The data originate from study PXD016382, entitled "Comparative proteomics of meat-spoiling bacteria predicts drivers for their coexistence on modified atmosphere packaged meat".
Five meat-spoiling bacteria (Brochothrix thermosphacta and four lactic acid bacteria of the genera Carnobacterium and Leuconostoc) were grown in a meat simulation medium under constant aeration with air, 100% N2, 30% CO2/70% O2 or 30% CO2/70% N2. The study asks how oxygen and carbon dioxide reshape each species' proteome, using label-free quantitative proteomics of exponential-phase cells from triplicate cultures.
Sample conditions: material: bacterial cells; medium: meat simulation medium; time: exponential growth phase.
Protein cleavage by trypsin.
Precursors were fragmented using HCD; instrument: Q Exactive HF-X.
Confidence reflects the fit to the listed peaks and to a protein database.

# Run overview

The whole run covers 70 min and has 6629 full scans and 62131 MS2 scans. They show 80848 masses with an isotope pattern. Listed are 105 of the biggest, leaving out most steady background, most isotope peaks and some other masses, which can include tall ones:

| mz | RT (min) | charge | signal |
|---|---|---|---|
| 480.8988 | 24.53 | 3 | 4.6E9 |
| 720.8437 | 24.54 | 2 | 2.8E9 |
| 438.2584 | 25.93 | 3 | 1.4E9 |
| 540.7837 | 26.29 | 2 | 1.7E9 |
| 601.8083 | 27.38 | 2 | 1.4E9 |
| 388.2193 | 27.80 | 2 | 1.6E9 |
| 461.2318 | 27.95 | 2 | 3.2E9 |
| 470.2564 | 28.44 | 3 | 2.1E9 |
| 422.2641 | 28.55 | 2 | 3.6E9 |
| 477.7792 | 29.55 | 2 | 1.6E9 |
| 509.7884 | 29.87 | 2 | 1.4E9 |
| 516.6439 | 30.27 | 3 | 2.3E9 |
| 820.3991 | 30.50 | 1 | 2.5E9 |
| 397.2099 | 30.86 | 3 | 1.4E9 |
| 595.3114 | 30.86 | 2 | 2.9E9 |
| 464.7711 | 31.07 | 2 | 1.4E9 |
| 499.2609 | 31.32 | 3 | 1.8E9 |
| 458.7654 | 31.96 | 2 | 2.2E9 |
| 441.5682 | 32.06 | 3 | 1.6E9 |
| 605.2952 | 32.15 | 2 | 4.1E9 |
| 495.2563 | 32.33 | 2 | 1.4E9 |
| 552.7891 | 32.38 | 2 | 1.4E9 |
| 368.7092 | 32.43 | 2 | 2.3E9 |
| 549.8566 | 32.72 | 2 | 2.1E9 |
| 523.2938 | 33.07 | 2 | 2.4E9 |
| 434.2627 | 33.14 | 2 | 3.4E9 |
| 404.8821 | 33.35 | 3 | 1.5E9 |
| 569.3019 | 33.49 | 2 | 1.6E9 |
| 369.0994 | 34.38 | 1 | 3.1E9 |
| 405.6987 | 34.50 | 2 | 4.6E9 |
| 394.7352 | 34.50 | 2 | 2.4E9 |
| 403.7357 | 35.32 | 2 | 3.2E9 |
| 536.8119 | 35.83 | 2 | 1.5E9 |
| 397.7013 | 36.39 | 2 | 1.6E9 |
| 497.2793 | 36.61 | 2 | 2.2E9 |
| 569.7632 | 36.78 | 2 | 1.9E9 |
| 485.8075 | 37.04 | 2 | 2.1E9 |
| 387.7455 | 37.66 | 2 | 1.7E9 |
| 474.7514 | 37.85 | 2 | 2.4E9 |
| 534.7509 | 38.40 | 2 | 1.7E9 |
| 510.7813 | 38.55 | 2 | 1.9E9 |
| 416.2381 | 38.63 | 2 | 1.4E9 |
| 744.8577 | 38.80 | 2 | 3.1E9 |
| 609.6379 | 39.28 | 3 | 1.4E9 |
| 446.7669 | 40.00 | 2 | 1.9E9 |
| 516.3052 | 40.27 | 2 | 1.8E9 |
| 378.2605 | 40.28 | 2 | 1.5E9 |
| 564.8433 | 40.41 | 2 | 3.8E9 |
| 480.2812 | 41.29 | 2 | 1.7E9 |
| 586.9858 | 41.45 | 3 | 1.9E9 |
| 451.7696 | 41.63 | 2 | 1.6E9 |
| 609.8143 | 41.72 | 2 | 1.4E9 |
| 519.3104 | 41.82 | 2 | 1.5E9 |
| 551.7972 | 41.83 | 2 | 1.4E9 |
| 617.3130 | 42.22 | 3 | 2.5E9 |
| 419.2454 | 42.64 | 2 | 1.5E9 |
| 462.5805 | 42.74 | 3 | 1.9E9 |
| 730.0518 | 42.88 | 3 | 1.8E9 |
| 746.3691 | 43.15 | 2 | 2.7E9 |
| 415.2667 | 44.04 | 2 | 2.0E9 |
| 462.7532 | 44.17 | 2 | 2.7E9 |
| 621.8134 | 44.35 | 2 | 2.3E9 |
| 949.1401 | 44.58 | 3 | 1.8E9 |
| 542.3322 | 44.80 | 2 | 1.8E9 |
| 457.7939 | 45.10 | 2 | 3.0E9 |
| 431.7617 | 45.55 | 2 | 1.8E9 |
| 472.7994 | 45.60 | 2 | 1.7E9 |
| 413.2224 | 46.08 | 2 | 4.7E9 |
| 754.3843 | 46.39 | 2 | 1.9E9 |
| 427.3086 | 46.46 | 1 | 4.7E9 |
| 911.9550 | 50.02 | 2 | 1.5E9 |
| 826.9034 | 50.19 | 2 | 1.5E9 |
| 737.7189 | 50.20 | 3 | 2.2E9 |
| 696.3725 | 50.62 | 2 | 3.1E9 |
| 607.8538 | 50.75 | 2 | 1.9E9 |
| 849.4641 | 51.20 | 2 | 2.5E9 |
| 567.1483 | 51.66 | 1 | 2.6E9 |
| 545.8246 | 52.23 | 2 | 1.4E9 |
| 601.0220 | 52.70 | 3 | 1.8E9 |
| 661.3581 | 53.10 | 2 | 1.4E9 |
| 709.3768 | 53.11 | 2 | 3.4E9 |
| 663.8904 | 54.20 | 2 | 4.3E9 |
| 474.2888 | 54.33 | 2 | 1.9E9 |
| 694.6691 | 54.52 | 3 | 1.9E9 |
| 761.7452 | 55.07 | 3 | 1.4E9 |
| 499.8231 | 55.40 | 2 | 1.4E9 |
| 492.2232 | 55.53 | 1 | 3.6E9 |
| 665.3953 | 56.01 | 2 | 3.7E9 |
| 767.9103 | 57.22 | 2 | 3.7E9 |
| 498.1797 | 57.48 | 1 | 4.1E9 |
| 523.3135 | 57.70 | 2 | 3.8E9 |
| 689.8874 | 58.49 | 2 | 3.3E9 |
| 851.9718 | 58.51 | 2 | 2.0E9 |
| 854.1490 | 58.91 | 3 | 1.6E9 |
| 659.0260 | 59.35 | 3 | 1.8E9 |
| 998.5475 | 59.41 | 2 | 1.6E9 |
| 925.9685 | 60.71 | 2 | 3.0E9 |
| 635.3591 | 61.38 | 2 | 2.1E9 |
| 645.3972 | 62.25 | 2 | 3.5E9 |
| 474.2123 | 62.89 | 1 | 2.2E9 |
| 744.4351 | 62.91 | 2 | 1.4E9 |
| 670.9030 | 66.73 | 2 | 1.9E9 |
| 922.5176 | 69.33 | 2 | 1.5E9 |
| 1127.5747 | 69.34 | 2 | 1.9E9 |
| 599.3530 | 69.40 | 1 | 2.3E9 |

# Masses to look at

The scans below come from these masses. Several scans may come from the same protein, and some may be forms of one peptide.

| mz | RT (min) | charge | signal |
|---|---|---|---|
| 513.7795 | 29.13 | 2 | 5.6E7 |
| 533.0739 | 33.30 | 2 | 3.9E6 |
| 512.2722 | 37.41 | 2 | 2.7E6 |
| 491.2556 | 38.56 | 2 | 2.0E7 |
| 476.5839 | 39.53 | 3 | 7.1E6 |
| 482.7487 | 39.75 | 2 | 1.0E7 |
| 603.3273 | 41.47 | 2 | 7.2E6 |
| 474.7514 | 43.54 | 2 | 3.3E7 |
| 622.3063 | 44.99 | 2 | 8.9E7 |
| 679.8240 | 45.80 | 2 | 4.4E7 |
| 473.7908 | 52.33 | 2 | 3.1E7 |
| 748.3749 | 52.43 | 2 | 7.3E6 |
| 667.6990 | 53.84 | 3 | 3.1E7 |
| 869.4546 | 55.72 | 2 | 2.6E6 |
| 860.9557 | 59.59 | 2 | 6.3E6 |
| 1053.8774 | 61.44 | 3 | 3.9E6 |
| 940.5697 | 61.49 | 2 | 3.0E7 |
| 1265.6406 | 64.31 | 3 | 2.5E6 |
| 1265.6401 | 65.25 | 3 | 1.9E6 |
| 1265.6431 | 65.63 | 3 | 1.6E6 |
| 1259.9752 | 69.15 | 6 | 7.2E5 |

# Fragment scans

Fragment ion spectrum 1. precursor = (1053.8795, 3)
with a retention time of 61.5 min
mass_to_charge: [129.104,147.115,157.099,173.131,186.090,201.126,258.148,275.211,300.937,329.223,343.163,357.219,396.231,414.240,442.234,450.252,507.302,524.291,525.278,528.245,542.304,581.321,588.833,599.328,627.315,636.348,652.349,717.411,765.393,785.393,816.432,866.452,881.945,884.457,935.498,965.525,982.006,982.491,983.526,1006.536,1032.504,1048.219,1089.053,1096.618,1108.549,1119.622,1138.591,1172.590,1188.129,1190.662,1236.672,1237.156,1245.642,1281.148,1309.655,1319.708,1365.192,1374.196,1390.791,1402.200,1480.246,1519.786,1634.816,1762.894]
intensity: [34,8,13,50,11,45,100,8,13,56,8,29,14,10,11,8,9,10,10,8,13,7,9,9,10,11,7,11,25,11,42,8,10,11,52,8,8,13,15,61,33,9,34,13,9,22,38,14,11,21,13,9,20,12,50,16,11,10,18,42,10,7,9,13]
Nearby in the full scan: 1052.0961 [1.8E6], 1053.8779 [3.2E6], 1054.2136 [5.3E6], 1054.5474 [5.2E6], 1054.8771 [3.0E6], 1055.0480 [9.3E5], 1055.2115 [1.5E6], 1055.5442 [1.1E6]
Putative peptide: SLGVGQGADVVITAEGADEAEAIAGIEETMKK
Conf.: 99%
Marked peaks:
129.104 y1-H2O
147.115 y1
157.099 internal-GV
173.131 a2
186.090 internal-GQ
201.126 b2
258.148 b3
275.211 y2
329.223 a4
343.163 internal-GADV
357.219 b4
396.231 b5-H2O
414.240 b5
507.302 y4
524.291 b6-H2O
525.278 b6-NH3
542.304 b6
581.321 b7-H2O
599.328 b7
636.348 y5
652.349 b8-H2O
765.393 y6
785.393 b9
866.452 b10-H2O
881.945 y17(2+)
884.457 b10
935.498 y8
965.525 b11-H2O
983.526 b11
1006.536 y9
1032.504 y20(2+)
1089.053 y21(2+)
1096.618 b12
1119.622 y10
1138.591 y22(2+)
1188.129 y23(2+)
1190.662 y11
1245.642 y24(2+)
1281.148 y25(2+)
1309.655 y26(2+)
1319.708 y12
1365.192 y27-NH3(2+)
1402.200 y28(2+)
1480.246 y30(2+)
1519.786 y14
1634.816 y15
1762.894 y17

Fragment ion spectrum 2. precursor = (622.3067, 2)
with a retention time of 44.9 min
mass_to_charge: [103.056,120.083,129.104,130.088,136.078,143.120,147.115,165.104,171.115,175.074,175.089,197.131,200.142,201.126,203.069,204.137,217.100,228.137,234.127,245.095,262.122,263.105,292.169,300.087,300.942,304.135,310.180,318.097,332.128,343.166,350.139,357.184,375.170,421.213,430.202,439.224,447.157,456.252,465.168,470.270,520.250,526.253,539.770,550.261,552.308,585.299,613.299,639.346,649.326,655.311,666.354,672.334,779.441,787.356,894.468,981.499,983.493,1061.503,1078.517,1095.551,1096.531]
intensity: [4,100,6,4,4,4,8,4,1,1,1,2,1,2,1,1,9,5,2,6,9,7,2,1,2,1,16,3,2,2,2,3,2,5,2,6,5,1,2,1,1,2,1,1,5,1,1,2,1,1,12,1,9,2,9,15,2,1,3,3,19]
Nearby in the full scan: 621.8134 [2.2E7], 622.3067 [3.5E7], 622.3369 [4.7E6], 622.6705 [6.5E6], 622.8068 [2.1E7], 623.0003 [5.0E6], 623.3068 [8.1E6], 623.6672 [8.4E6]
Putative peptide: FN(+0.98)SDINLEYK
Conf.: 99%
Marked peaks:
120.083 immonium F
129.104 y1-H2O
130.088 y1-NH3
136.078 immonium Y
147.115 y1
175.074 internal-N(+0.98)S-CO
200.142 internal-IN-CO
203.069 internal-N(+0.98)S
228.137 internal-IN
245.095 b2-H2O
263.105 b2
292.169 y2-H2O
300.087 internal-N(+0.98)SD-H2O
310.180 y2
318.097 internal-N(+0.98)SD
332.128 b3-H2O
343.166 internal-DIN
350.139 b3
357.184 internal-NLE
421.213 y3-H2O
430.202 internal-SDIN
439.224 y3
447.157 b4-H2O
456.252 internal-DINL
465.168 b4
470.270 internal-INLE
520.250 internal-NLEY
552.308 y4
613.299 precursor-H2O(2+)
649.326 y5-NH3
666.354 y5
779.441 y6
894.468 y7
981.499 y8
1078.517 y9-H2O
1096.531 y9

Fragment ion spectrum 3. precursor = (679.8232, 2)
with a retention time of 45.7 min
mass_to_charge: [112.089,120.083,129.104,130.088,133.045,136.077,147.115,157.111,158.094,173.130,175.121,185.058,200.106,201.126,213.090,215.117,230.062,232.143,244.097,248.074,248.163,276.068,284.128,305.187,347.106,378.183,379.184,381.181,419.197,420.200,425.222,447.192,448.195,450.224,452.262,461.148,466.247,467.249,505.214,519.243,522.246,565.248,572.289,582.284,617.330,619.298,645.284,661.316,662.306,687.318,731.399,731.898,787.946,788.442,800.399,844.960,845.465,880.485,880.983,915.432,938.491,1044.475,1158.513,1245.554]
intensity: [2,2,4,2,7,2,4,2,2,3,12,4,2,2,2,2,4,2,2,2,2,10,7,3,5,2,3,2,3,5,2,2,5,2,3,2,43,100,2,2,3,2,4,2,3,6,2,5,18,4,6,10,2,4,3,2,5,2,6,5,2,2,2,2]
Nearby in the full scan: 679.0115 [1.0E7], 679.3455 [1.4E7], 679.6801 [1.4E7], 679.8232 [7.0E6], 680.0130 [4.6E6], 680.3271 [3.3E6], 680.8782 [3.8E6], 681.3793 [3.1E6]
Putative peptide: LSNEDLDFSYR
Conf.: 90%
Marked peaks:
112.089 immonium R-NH3
120.083 immonium F
136.077 immonium Y
157.111 y1-H2O
158.094 y1-NH3
173.130 a2
175.121 y1
201.126 b2
425.222 y3
572.289 y4
687.318 y5
800.399 y6
915.432 y7
1044.475 y8
1158.513 y9
1245.554 y10

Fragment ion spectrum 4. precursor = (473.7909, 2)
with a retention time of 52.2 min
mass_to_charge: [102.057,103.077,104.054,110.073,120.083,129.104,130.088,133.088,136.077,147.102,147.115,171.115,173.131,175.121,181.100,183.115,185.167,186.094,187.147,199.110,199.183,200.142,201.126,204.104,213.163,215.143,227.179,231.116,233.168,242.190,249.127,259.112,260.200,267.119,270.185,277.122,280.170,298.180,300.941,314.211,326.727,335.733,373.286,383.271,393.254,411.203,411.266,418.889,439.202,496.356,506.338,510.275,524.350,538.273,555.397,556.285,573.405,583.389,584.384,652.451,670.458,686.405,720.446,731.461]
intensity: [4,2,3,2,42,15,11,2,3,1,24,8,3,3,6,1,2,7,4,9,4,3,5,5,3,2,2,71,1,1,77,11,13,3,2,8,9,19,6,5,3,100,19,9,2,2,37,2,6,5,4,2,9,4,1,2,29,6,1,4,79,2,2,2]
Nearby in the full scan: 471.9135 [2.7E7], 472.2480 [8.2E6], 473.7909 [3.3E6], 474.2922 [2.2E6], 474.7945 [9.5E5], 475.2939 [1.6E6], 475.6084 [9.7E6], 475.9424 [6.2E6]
Putative peptide: EFPTVLIK
Conf.: 85%
Marked peaks:
102.057 a1
120.083 immonium F
129.104 y1-H2O
130.088 y1-NH3
147.115 y1
171.115 internal-PT-CO
173.131 internal-TV-CO
181.100 internal-PT-H2O
183.115 internal-TV-H2O
185.167 internal-VL-CO
199.110 internal-PT
199.183 internal-LI-CO
201.126 internal-TV
213.163 internal-VL
227.179 internal-LI
242.190 y2-H2O
249.127 a2
259.112 b2-H2O
260.200 y2
277.122 b2
280.170 internal-PTV-H2O
298.180 internal-PTV
314.211 internal-TVL
326.727 y6-H2O(2+)
335.733 y6(2+)
373.286 y3
411.266 internal-PTVL
524.350 internal-PTVLI
555.397 y5-H2O
556.285 b5-H2O
573.405 y5
652.451 y6-H2O
670.458 y6

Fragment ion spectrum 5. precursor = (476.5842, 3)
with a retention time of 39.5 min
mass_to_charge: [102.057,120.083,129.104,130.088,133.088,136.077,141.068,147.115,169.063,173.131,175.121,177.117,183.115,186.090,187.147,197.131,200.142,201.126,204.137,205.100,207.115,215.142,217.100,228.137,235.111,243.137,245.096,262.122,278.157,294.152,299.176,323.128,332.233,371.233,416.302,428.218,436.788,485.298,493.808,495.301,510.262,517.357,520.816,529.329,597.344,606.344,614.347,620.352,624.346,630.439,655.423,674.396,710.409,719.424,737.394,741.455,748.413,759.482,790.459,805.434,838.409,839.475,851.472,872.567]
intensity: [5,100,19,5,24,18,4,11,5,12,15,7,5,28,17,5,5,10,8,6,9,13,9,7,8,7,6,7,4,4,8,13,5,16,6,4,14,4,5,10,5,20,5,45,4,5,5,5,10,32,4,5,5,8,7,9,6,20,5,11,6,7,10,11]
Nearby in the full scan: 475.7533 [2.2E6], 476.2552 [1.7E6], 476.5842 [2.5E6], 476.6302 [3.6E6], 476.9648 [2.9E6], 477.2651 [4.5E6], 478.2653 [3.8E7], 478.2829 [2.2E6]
Putative peptide: FNSDINLEYKGK
Conf.: 99%
Marked peaks:
102.057 immonium E
120.083 immonium F
129.104 y1-H2O
130.088 y1-NH3
136.077 immonium Y
147.115 y1
204.137 y2
245.096 b2-NH3
262.122 b2
332.233 y3
495.301 y4
624.346 y5
719.424 y6-H2O
851.472 y7

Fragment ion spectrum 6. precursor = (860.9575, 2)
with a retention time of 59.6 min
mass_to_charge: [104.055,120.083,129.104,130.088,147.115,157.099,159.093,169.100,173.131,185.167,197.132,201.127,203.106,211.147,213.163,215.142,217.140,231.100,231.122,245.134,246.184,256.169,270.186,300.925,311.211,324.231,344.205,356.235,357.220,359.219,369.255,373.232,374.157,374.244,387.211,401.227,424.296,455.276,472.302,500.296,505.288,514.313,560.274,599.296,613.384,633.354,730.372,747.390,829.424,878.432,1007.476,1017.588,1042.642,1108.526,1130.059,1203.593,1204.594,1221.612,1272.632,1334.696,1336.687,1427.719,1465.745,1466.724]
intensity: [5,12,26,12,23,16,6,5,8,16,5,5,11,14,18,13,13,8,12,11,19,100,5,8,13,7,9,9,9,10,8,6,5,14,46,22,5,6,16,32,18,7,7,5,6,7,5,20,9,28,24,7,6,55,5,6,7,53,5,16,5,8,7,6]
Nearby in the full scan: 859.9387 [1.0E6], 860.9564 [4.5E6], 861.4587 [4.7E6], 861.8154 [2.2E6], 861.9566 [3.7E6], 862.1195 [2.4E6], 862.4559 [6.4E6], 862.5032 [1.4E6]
Putative peptide: GVVMILTEMNQMQVK
Conf.: 99%
Marked peaks:
104.055 immonium M
129.104 a2
130.088 y1-NH3
147.115 y1
157.099 b2
197.132 internal-LT-H2O
203.106 internal-TE-CO
215.142 internal-LT
217.140 internal-MI-CO
231.100 internal-TE
245.134 internal-MI
246.184 y2
256.169 b3
344.205 internal-VMI
356.235 y3-H2O
357.220 y3-NH3
359.219 a4
374.157 internal-MNQ
374.244 y3
387.211 b4
472.302 a5
500.296 b5
505.288 y4
613.384 b6
747.390 y6
878.432 y7
1007.476 y8
1108.526 y9
1203.593 y10-H2O
1204.594 y10-NH3
1221.612 y10
1334.696 y11
1465.745 y12

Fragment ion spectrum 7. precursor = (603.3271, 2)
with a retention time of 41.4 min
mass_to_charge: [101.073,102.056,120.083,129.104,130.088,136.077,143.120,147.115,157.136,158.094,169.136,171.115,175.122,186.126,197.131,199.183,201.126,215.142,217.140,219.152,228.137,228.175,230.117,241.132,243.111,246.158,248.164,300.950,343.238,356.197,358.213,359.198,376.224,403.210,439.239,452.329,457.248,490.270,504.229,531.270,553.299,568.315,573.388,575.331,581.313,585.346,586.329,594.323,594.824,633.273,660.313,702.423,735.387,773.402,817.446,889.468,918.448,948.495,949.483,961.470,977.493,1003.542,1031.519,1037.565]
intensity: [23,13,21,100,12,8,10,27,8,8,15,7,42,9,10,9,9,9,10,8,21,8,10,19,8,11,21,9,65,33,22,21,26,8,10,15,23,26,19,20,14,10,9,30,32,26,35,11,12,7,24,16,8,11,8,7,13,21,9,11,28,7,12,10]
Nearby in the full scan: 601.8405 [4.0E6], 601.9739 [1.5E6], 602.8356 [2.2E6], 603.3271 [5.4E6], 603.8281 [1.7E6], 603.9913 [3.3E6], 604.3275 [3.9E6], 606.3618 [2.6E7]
Putative peptide: TRMDELTALR
Conf.: 99%
Marked peaks:
102.056 immonium E
158.094 y1-NH3
175.122 y1
241.132 b2-NH3
504.229 b4
594.323 precursor-H2O(2+)
594.824 precursor-H2O(2+) M+1
633.273 b5
702.423 y6
817.446 y7
918.448 b8
948.495 y8
Further peaks fit a co-eluting peptide: KPIIPTEEELEQNNR/3 at m/z 603.99, with y3 403.210, b4 452.329, y4 531.270, y5 660.313, y6 773.402, b9 1037.565

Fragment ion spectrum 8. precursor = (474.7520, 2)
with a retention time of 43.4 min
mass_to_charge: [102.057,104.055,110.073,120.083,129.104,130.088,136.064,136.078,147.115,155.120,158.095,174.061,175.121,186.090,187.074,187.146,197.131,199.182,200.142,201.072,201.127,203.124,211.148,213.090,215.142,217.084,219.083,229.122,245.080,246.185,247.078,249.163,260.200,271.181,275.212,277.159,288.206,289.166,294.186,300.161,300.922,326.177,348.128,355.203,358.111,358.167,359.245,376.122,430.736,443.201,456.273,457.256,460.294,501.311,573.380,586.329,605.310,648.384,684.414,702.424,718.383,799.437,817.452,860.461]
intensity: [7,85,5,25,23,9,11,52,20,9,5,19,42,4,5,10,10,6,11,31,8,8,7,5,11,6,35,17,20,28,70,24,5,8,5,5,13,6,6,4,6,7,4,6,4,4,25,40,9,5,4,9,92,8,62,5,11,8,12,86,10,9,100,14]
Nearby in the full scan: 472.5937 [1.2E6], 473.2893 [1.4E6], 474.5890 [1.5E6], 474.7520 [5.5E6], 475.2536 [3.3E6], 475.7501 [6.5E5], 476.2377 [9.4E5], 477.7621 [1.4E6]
Against scan 7, this peptide measures about 257.15 Da lighter. The peaks in common include scan 7's y1, y6 and y7. Shifted by that mass: that scan's b4 to 247.078 (b2 here), b5 to 376.122 (b3 here).
Putative peptide: MDELTALR
Conf.: 99%
Marked peaks:
102.057 immonium E
104.055 immonium M
158.095 y1-NH3
175.121 y1
187.146 internal-LT-CO
197.131 internal-LT-H2O
215.142 internal-LT
217.084 internal-DE-CO
219.083 a2
245.080 internal-DE
247.078 b2
271.181 y2-NH3
288.206 y2
348.128 a3
358.111 b3-H2O
358.167 internal-DEL
359.245 y3
376.122 b3
460.294 y4
573.380 y5
684.414 y6-H2O
702.424 y6
799.437 y7-H2O
817.452 y7

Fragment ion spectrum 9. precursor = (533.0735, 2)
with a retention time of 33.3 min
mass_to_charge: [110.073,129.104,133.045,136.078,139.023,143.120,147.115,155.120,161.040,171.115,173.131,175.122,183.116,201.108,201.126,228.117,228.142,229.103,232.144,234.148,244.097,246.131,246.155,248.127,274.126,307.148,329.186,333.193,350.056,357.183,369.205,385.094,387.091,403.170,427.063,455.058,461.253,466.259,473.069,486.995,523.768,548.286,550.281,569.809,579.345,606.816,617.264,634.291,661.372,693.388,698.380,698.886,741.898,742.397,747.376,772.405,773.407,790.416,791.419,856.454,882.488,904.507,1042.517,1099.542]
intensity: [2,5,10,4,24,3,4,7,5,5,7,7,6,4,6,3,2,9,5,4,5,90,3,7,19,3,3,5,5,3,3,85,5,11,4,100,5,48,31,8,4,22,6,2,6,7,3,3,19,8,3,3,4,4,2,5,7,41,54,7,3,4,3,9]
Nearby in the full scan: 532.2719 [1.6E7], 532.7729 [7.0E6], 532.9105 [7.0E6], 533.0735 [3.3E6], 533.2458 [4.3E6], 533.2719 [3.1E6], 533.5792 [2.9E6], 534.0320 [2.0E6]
Putative peptide: no peptide assigned

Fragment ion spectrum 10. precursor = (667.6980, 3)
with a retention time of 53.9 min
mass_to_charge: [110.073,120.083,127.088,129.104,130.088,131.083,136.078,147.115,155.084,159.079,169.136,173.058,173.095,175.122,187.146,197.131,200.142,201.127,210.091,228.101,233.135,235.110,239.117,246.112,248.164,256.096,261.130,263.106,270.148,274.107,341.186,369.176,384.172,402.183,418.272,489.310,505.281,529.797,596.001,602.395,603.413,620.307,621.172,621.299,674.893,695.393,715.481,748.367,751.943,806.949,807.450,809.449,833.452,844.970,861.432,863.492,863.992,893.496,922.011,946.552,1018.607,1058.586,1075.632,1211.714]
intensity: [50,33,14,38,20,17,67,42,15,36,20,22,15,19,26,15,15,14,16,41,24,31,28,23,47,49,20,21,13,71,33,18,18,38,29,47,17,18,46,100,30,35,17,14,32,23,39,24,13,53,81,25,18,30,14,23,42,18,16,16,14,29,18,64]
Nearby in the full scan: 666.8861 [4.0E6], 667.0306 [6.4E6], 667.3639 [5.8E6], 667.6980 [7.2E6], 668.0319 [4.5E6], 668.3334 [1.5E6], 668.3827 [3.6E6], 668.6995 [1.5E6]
Putative peptide: TGGPADILAFPKTEDEIVK
Conf.: 90%
Marked peaks:
120.083 immonium F
129.104 y1-H2O
130.088 y1-NH3
131.083 a2
147.115 y1
159.079 b2
529.797 y9(2+)
596.001 y16(3+)
695.393 y12(2+)
751.943 y13(2+)
809.449 y14(2+)
844.970 y15(2+)
893.496 y16(2+)
922.011 y17(2+)
1058.586 y9
Further peaks fit a co-eluting peptide: DGTIYTHPDGNLILAGITK/3 at m/z 667.03, with b2 173.058, y2 248.164, b3 274.107, y4 418.272, y5 489.310, y6 602.395, y7 715.481, y12 1211.714

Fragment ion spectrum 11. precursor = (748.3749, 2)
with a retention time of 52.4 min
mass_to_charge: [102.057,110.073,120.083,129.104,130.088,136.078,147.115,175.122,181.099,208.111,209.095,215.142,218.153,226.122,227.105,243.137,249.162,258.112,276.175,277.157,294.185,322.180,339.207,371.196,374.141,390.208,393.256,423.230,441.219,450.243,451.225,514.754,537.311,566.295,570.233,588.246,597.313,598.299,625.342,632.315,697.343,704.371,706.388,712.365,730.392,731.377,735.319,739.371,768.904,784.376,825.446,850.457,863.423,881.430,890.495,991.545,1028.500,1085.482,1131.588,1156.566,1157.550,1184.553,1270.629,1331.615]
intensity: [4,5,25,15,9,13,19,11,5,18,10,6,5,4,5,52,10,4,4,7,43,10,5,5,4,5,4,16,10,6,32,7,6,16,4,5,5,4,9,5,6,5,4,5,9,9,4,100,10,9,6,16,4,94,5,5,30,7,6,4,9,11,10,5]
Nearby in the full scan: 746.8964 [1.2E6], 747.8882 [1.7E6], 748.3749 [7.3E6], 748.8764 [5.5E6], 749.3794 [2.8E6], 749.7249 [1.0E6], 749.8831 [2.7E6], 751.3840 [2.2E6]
Putative peptide: QPLEFPSC(+57.02)GSVFK
Conf.: 99%
Marked peaks:
102.057 immonium E
120.083 immonium F
129.104 y1-H2O
130.088 y1-NH3
147.115 y1
208.111 b2-H2O
209.095 b2-NH3
215.142 internal-LE-CO
226.122 b2
243.137 internal-LE
276.175 y2-H2O
277.157 y2-NH3
294.185 y2
322.180 b3-NH3
339.207 b3
390.208 internal-LEF
393.256 y3
441.219 y8(2+)
450.243 b4-H2O
451.225 b4-NH3
514.754 y9(2+)
537.311 y5
597.313 b5-H2O
598.299 b5-NH3
697.343 y6
739.371 precursor-H2O(2+)
784.376 y7
863.423 y8-H2O
881.430 y8
1028.500 y9
1085.482 b10-H2O
1157.550 y10
1184.553 b11-H2O
1270.629 y11
1331.615 b12-H2O

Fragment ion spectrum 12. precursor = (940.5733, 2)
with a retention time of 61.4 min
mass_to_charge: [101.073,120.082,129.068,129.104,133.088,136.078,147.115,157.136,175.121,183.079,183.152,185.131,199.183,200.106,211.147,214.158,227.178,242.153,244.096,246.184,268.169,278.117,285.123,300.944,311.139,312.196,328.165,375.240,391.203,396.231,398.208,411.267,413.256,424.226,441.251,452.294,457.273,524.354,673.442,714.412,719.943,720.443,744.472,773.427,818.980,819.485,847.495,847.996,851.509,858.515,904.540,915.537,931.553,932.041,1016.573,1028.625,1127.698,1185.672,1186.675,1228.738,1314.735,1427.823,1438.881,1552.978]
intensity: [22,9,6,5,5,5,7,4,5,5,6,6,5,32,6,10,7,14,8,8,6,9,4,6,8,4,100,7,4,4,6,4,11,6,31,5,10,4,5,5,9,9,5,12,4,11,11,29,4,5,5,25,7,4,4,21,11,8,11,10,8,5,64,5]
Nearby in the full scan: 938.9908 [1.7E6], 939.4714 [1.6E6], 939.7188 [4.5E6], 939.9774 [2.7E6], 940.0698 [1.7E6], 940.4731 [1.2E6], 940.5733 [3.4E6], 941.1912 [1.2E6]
Putative peptide: AQQLPLTVLGNASNLIVK via the M+1 peak
Conf.: 99%
Marked peaks:
101.073 immonium Q
129.104 y1-H2O
147.115 y1
183.079 b2-NH3
183.152 internal-LP-CO
199.183 internal-LI-CO
200.106 b2
211.147 internal-LP
214.158 internal-QL-CO
227.178 internal-LI
242.153 internal-QL
246.184 y2
311.139 b3-NH3
312.196 internal-PLT
328.165 b3
411.267 internal-PLTV
413.256 a4
424.226 b4-NH3
441.251 b4
452.294 internal-QLPL
524.354 internal-PLTVL
719.943 y14(2+)
720.443 y14(2+) M+1
744.472 y7
851.509 b8
858.515 y8
904.540 y17(2+)
915.537 y9
931.553 precursor-NH3(2+)
1028.625 y10
1127.698 y11
1228.738 y12
1438.881 y14

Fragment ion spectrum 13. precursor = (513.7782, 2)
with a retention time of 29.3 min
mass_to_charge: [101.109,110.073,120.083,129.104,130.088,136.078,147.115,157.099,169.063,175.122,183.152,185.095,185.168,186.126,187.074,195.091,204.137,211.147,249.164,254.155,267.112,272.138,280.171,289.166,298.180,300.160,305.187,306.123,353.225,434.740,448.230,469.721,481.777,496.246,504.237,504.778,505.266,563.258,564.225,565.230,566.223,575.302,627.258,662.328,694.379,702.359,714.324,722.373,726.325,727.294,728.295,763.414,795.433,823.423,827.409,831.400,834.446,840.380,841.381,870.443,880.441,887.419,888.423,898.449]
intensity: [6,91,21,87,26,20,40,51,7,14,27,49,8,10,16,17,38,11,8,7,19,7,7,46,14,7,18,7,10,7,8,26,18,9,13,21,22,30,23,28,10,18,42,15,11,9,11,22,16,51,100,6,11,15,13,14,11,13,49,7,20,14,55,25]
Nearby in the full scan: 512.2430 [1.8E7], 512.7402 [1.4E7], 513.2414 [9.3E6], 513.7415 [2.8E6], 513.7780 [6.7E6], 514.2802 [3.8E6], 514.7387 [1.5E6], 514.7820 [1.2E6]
Putative peptide: RPTGYFTGK
Conf.: 98%
Marked peaks:
101.109 immonium K
120.083 immonium F
129.104 y1-H2O
130.088 y1-NH3
136.078 immonium Y
147.115 y1
186.126 y2-H2O
204.137 y2
305.187 y3
504.778 precursor-H2O(2+)
505.266 precursor-NH3(2+)
575.302 b5
694.379 a6
722.373 b6
823.423 b7
870.443 y8
880.441 b8

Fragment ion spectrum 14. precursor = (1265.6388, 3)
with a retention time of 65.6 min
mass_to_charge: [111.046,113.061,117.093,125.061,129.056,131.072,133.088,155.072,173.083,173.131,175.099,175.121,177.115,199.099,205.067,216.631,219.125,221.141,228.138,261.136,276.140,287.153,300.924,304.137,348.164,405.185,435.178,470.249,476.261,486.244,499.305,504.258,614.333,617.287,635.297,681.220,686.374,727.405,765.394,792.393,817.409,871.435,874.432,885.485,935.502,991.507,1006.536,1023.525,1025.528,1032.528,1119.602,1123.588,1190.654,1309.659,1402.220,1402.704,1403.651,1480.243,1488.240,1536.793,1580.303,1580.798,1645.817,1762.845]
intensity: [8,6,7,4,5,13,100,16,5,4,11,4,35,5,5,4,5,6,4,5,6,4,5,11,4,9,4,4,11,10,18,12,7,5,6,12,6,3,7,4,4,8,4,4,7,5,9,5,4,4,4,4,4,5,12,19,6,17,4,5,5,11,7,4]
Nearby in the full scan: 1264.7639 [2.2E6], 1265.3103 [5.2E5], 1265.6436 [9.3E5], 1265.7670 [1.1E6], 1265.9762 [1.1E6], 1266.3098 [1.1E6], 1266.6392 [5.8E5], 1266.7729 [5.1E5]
Putative peptide: SIM(+15.99)GVMSLGVGQGADVVITAEGADEAEAIAGIEETMKK via the M+1 peak
Conf.: 90%
Marked peaks:
173.131 a2
304.137 internal-M(+15.99)GV
348.164 b3
405.185 b4
435.178 internal-M(+15.99)GVM
476.261 a5
486.244 b5-H2O
504.258 b5
617.287 b6-H2O
635.297 b6
765.394 y6
817.409 b8-H2O
874.432 b9-H2O
935.502 y8
991.507 b10
1006.536 y9
1119.602 y10
1190.654 y11
1309.659 y26(2+)
1402.220 y28(2+)
1480.243 y30(2+)
1536.793 y31(2+)
1580.303 y32(2+)
1580.798 y32(2+) M+1
1645.817 y33(2+)
1762.845 y17

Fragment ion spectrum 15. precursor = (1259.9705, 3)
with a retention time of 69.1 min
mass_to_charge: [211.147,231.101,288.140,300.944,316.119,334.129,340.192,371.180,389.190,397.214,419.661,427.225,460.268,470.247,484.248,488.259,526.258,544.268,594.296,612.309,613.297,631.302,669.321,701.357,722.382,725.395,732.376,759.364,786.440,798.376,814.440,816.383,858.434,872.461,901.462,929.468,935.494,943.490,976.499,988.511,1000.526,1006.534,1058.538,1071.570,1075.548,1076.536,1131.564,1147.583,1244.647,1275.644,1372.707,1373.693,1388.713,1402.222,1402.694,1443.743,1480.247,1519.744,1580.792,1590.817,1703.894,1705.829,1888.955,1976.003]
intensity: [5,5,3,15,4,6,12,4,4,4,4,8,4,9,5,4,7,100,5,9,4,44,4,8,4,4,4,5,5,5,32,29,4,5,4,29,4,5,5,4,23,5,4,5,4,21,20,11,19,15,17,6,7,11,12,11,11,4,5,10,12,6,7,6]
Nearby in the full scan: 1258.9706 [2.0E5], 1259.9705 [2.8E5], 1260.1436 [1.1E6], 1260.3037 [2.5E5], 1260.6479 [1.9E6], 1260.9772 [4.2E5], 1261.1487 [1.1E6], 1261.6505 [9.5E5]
Against scan 1, the neutral mass is about 618.27 Da heavier. The peaks in common include that scan's y8, y9 and y30(2+).
Putative peptide: SIMGVMSLGVGQGADVVITAEGADEAEAIAGIEETMKK
Conf.: 60%
Marked peaks:
371.180 b4-H2O
389.190 b4
470.247 b5-H2O
488.259 b5
858.434 b9-H2O
935.494 y8
988.511 y9-H2O
1006.534 y9
1373.693 y27(2+)
1480.247 y30(2+)
1705.829 y16
Further peaks fit a co-eluting peptide: TEIDKNIWMLQAFLGQSPLEGE/2 at m/z 1260.14, with b2 231.101, y3 334.129, y5 544.268, y6 631.302, b6 701.357, y7 759.364, b7 814.440, y8 816.383, y9 929.468, b8 1000.526, y10 1076.536, b9 1131.564, b10 1244.647, b11 1372.707, y13 1388.713, b12 1443.743, b13 1590.817, b14 1703.894, b17 1976.003

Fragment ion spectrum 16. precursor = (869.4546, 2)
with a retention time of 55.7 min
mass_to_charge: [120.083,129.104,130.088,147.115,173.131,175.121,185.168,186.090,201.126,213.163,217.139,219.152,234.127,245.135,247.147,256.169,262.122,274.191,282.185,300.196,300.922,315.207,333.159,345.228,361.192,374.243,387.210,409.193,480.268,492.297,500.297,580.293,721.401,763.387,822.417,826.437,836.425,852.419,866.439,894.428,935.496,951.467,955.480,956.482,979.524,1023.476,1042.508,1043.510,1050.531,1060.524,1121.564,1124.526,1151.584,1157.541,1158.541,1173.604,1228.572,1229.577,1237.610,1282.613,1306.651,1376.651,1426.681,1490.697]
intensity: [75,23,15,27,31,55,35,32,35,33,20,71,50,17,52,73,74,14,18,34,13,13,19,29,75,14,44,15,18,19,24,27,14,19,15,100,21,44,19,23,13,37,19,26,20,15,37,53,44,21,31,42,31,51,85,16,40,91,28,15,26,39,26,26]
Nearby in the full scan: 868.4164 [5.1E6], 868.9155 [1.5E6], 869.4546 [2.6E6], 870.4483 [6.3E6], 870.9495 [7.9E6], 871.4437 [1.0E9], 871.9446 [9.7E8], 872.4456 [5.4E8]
Putative peptide: GVVMILTEMNQM(+15.99)QVK via the M+1 peak
Conf.: 95%
Marked peaks:
129.104 a2
130.088 y1-NH3
147.115 y1
256.169 b3
374.243 y3
387.210 b4
500.297 b5
763.387 y6
894.428 y7
1023.476 y8
1060.524 y9-CH4SO
1124.526 y9
1173.604 y10-CH4SO
1237.610 y10

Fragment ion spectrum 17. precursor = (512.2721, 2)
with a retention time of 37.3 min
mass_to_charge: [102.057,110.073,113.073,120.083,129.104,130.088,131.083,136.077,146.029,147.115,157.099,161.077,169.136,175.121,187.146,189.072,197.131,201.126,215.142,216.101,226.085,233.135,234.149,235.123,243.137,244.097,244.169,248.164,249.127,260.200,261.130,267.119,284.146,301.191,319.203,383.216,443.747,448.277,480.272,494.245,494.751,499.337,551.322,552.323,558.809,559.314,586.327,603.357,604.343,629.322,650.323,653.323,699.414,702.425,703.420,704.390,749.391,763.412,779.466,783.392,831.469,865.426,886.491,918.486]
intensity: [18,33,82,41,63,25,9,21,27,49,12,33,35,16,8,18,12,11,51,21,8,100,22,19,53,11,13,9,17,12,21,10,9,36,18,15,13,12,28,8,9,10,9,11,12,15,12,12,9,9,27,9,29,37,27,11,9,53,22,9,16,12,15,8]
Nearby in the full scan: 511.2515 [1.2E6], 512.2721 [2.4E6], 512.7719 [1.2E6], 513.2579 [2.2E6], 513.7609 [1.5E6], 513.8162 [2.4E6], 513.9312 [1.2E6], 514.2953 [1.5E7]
Putative peptide: M(+15.99)ILNEM(+15.99)IK
Conf.: 99%
Marked peaks:
102.057 immonium E
129.104 y1-H2O
130.088 y1-NH3
147.115 y1
197.131 b2-CH4SO
233.135 a2
260.200 y2
261.130 b2
480.272 precursor-CH4SO(2+)
586.327 y5-CH4SO
650.323 y5
699.414 y6-CH4SO
763.412 y6

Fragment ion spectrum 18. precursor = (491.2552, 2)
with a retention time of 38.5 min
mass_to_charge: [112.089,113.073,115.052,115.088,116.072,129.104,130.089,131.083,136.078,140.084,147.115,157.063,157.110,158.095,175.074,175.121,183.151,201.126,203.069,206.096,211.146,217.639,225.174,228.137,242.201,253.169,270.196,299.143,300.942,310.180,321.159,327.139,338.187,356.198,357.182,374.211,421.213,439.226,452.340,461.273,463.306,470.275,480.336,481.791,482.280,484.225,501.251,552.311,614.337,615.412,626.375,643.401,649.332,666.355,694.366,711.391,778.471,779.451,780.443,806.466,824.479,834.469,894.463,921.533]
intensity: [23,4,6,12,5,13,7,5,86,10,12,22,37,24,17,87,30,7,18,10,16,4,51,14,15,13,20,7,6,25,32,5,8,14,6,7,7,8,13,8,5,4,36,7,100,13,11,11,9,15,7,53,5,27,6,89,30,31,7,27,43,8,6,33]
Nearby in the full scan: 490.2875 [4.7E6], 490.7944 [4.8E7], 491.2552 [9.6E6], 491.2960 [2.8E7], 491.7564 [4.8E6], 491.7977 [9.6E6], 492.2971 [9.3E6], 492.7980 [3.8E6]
Compared with scan 2, this peptide measures about 262.10 Da lighter. Recurring here: scan 2's y1, y2, y3, y4, y5 and y7. Shifted by that mass: that scan's b4 to 203.069 (b2 here).
Putative peptide: SDINLEYK
Conf.: 98%
Marked peaks:
129.104 y1-H2O
130.089 y1-NH3
136.078 immonium Y
147.115 y1
175.074 a2
203.069 b2
310.180 y2
421.213 y3-H2O
439.226 y3
552.311 y4
649.332 y5-NH3
666.355 y5
894.463 y7

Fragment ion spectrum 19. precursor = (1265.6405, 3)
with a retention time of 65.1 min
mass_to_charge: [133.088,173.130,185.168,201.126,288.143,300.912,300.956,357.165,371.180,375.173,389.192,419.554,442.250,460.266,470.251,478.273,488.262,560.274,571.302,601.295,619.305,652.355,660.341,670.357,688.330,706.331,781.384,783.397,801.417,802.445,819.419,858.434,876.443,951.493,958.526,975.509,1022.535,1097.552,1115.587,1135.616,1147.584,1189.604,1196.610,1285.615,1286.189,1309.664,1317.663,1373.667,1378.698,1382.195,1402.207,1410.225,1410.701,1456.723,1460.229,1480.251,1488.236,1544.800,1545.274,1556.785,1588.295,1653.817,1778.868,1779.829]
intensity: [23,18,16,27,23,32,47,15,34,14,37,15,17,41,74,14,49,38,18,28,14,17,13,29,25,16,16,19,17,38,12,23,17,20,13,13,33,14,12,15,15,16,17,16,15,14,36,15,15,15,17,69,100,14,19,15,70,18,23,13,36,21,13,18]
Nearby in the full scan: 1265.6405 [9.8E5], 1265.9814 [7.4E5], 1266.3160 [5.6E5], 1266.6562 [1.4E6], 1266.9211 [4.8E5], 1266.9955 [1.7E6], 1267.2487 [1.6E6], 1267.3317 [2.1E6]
Putative peptide: SIMGVMSLGVGQGADVVITAEGADEAEAIAGIEETM(+15.99)KK via the M+1 peak
Conf.: 90%
Marked peaks:
173.130 a2
201.126 b2
288.143 internal-MGV
371.180 b4-H2O
375.173 internal-GVMS
389.192 b4
460.266 a5
470.251 b5-H2O
488.262 b5
601.295 b6-H2O
619.305 b6
688.330 b7-H2O
706.331 b7
781.384 y6
801.417 b8-H2O
819.419 b8
858.434 b9-H2O
876.443 b9
951.493 y8
958.526 y9-CH4SO
975.509 b10
1022.535 y9
1135.616 y10
1189.604 y11-NH3
1317.663 y26(2+)
1410.225 y28(2+)
1488.236 y30(2+)
1544.800 y31(2+)
1588.295 y32(2+)
1653.817 y33(2+)
1778.868 y17

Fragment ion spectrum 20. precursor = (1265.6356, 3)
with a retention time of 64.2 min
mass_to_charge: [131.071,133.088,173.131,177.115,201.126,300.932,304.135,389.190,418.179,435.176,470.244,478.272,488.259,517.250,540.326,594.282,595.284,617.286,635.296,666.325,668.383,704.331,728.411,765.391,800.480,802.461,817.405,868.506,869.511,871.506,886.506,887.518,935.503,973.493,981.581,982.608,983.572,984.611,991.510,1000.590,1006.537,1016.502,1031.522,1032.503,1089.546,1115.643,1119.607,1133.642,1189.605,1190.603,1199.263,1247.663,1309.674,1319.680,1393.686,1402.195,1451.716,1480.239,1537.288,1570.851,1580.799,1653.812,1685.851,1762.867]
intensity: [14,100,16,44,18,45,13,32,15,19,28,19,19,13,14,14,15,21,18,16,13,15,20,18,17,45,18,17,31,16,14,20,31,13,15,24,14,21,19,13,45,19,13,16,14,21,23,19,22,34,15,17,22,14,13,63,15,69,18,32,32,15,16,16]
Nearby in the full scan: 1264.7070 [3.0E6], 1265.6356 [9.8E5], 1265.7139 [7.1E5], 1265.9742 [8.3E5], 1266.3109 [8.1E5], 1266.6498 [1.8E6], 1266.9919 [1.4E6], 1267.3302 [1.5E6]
Putative peptide: SIMGVM(+15.99)SLGVGQGADVVITAEGADEAEAIAGIEETMKK via the M+1 peak
Conf.: 90%
Marked peaks:
173.131 a2
201.126 b2
304.135 internal-GVM(+15.99)
389.190 b4
435.176 internal-MGVM(+15.99)
470.244 b5-H2O
488.259 b5
617.286 b6-H2O
635.296 b6
704.331 b7-H2O
765.391 y6
817.405 b8-H2O
935.503 y8
973.493 b10-H2O
991.510 b10
1006.537 y9
1032.503 y20(2+)
1119.607 y10
1309.674 y26(2+)
1319.680 y12
1393.686 y28-NH3(2+)
1402.195 y28(2+)
1451.716 y29(2+)
1480.239 y30(2+)
1653.812 y33(2+)
1762.867 y17

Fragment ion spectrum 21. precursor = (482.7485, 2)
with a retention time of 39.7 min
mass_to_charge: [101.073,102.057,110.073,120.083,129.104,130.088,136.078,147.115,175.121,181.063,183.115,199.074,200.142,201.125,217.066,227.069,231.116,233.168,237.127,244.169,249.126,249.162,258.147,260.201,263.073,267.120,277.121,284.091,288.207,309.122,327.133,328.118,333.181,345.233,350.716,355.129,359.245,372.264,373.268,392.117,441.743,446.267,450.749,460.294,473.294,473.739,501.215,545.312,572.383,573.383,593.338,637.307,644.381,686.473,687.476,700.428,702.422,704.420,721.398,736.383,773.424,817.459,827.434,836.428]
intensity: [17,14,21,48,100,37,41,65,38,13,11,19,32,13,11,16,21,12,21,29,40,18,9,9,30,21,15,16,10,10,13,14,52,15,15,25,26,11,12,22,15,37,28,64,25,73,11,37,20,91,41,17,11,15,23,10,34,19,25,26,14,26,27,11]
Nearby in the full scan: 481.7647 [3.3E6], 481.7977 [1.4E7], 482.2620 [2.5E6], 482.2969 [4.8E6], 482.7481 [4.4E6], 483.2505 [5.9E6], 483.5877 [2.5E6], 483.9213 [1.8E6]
Compared with scan 8, the neutral mass is about 15.99 Da heavier. Shared peaks include that scan's y1, y2, y3, y4, y5, y6 and y7. Shifted by that mass: scan 8's b2 to 263.073, b3 to 392.117.
Putative peptide: M(+15.99)DELTALR
Conf.: 99%
Marked peaks:
102.057 immonium E
175.121 y1
199.074 b2-CH4SO
263.073 b2
288.207 y2
328.118 b3-CH4SO
359.245 y3
392.117 b3
450.749 precursor-CH4SO(2+)
460.294 y4
473.739 precursor-H2O(2+)
573.383 y5
702.422 y6
817.459 y7

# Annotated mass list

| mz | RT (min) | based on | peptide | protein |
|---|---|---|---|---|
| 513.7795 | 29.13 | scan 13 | RPTGYFTGK | murB |
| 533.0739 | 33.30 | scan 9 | unknown | - |
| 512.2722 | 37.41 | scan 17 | M(+15.99)ILNEM(+15.99)IK | murB |
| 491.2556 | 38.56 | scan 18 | SDINLEYK | Phosphocarrier protein HPr (A0AAW9JPW0) |
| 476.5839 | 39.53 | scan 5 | FNSDINLEYKGK | Phosphocarrier protein HPr (A0AAW9JPW0) |
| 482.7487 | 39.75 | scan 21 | M(+15.99)DELTALR | murB |
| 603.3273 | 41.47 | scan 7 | TRMDELTALR | murB |
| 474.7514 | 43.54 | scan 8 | MDELTALR | murB |
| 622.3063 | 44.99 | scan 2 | FN(+0.98)SDINLEYK | Phosphocarrier protein HPr (A0AAW9JPW0) |
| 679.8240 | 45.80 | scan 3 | LSNEDLDFSYR | murB |
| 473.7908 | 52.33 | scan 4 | EFPTVLIK | murB |
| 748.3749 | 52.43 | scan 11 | QPLEFPSC(+57.02)GSVFK | murB |
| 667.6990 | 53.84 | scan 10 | TGGPADILAFPKTEDEIVK | murB |
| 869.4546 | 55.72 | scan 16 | GVVMILTEMNQM(+15.99)QVK via the M+1 peak | murB |
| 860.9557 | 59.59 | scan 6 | GVVMILTEMNQMQVK | murB |
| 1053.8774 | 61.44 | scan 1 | SLGVGQGADVVITAEGADEAEAIAGIEETMKK | Phosphocarrier protein HPr (A0AAW9JPW0) |
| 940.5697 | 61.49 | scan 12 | AQQLPLTVLGNASNLIVK via the M+1 peak | murB |
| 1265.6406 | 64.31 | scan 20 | SIMGVM(+15.99)SLGVGQGADVVITAEGADEAEAIAGIEETMKK via the M+1 peak | Phosphocarrier protein HPr (A0AAW9JPW0) |
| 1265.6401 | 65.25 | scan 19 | SIMGVMSLGVGQGADVVITAEGADEAEAIAGIEETM(+15.99)KK via the M+1 peak | Phosphocarrier protein HPr (A0AAW9JPW0) |
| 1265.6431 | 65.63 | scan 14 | SIM(+15.99)GVMSLGVGQGADVVITAEGADEAEAIAGIEETMKK via the M+1 peak | Phosphocarrier protein HPr (A0AAW9JPW0) |
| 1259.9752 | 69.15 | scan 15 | SIMGVMSLGVGQGADVVITAEGADEAEAIAGIEETMKK (uncertain) | Phosphocarrier protein HPr (A0AAW9JPW0), if the peptide is right |

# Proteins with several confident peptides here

- Scans 1, 2, 5, 14, 18, 19 and 20: 5 peptides of Phosphocarrier protein HPr (RAK27_07445, A0AAW9JPW0). These scans cover residues 29-40 and 46-83 of its 88 residues. Scan 15 may belong here too.
- Scans 3, 4, 6, 7, 8, 10, 11, 12, 13, 16, 17 and 21: 10 peptides of UDP-N-acetylenolpyruvoylglucosamine reductase (murB, A0AAW9K6B5). These scans cover residues 1-16, 29-47, 54-71, 77-91, 162-172, 200-209 and 213-234 of its 300 residues.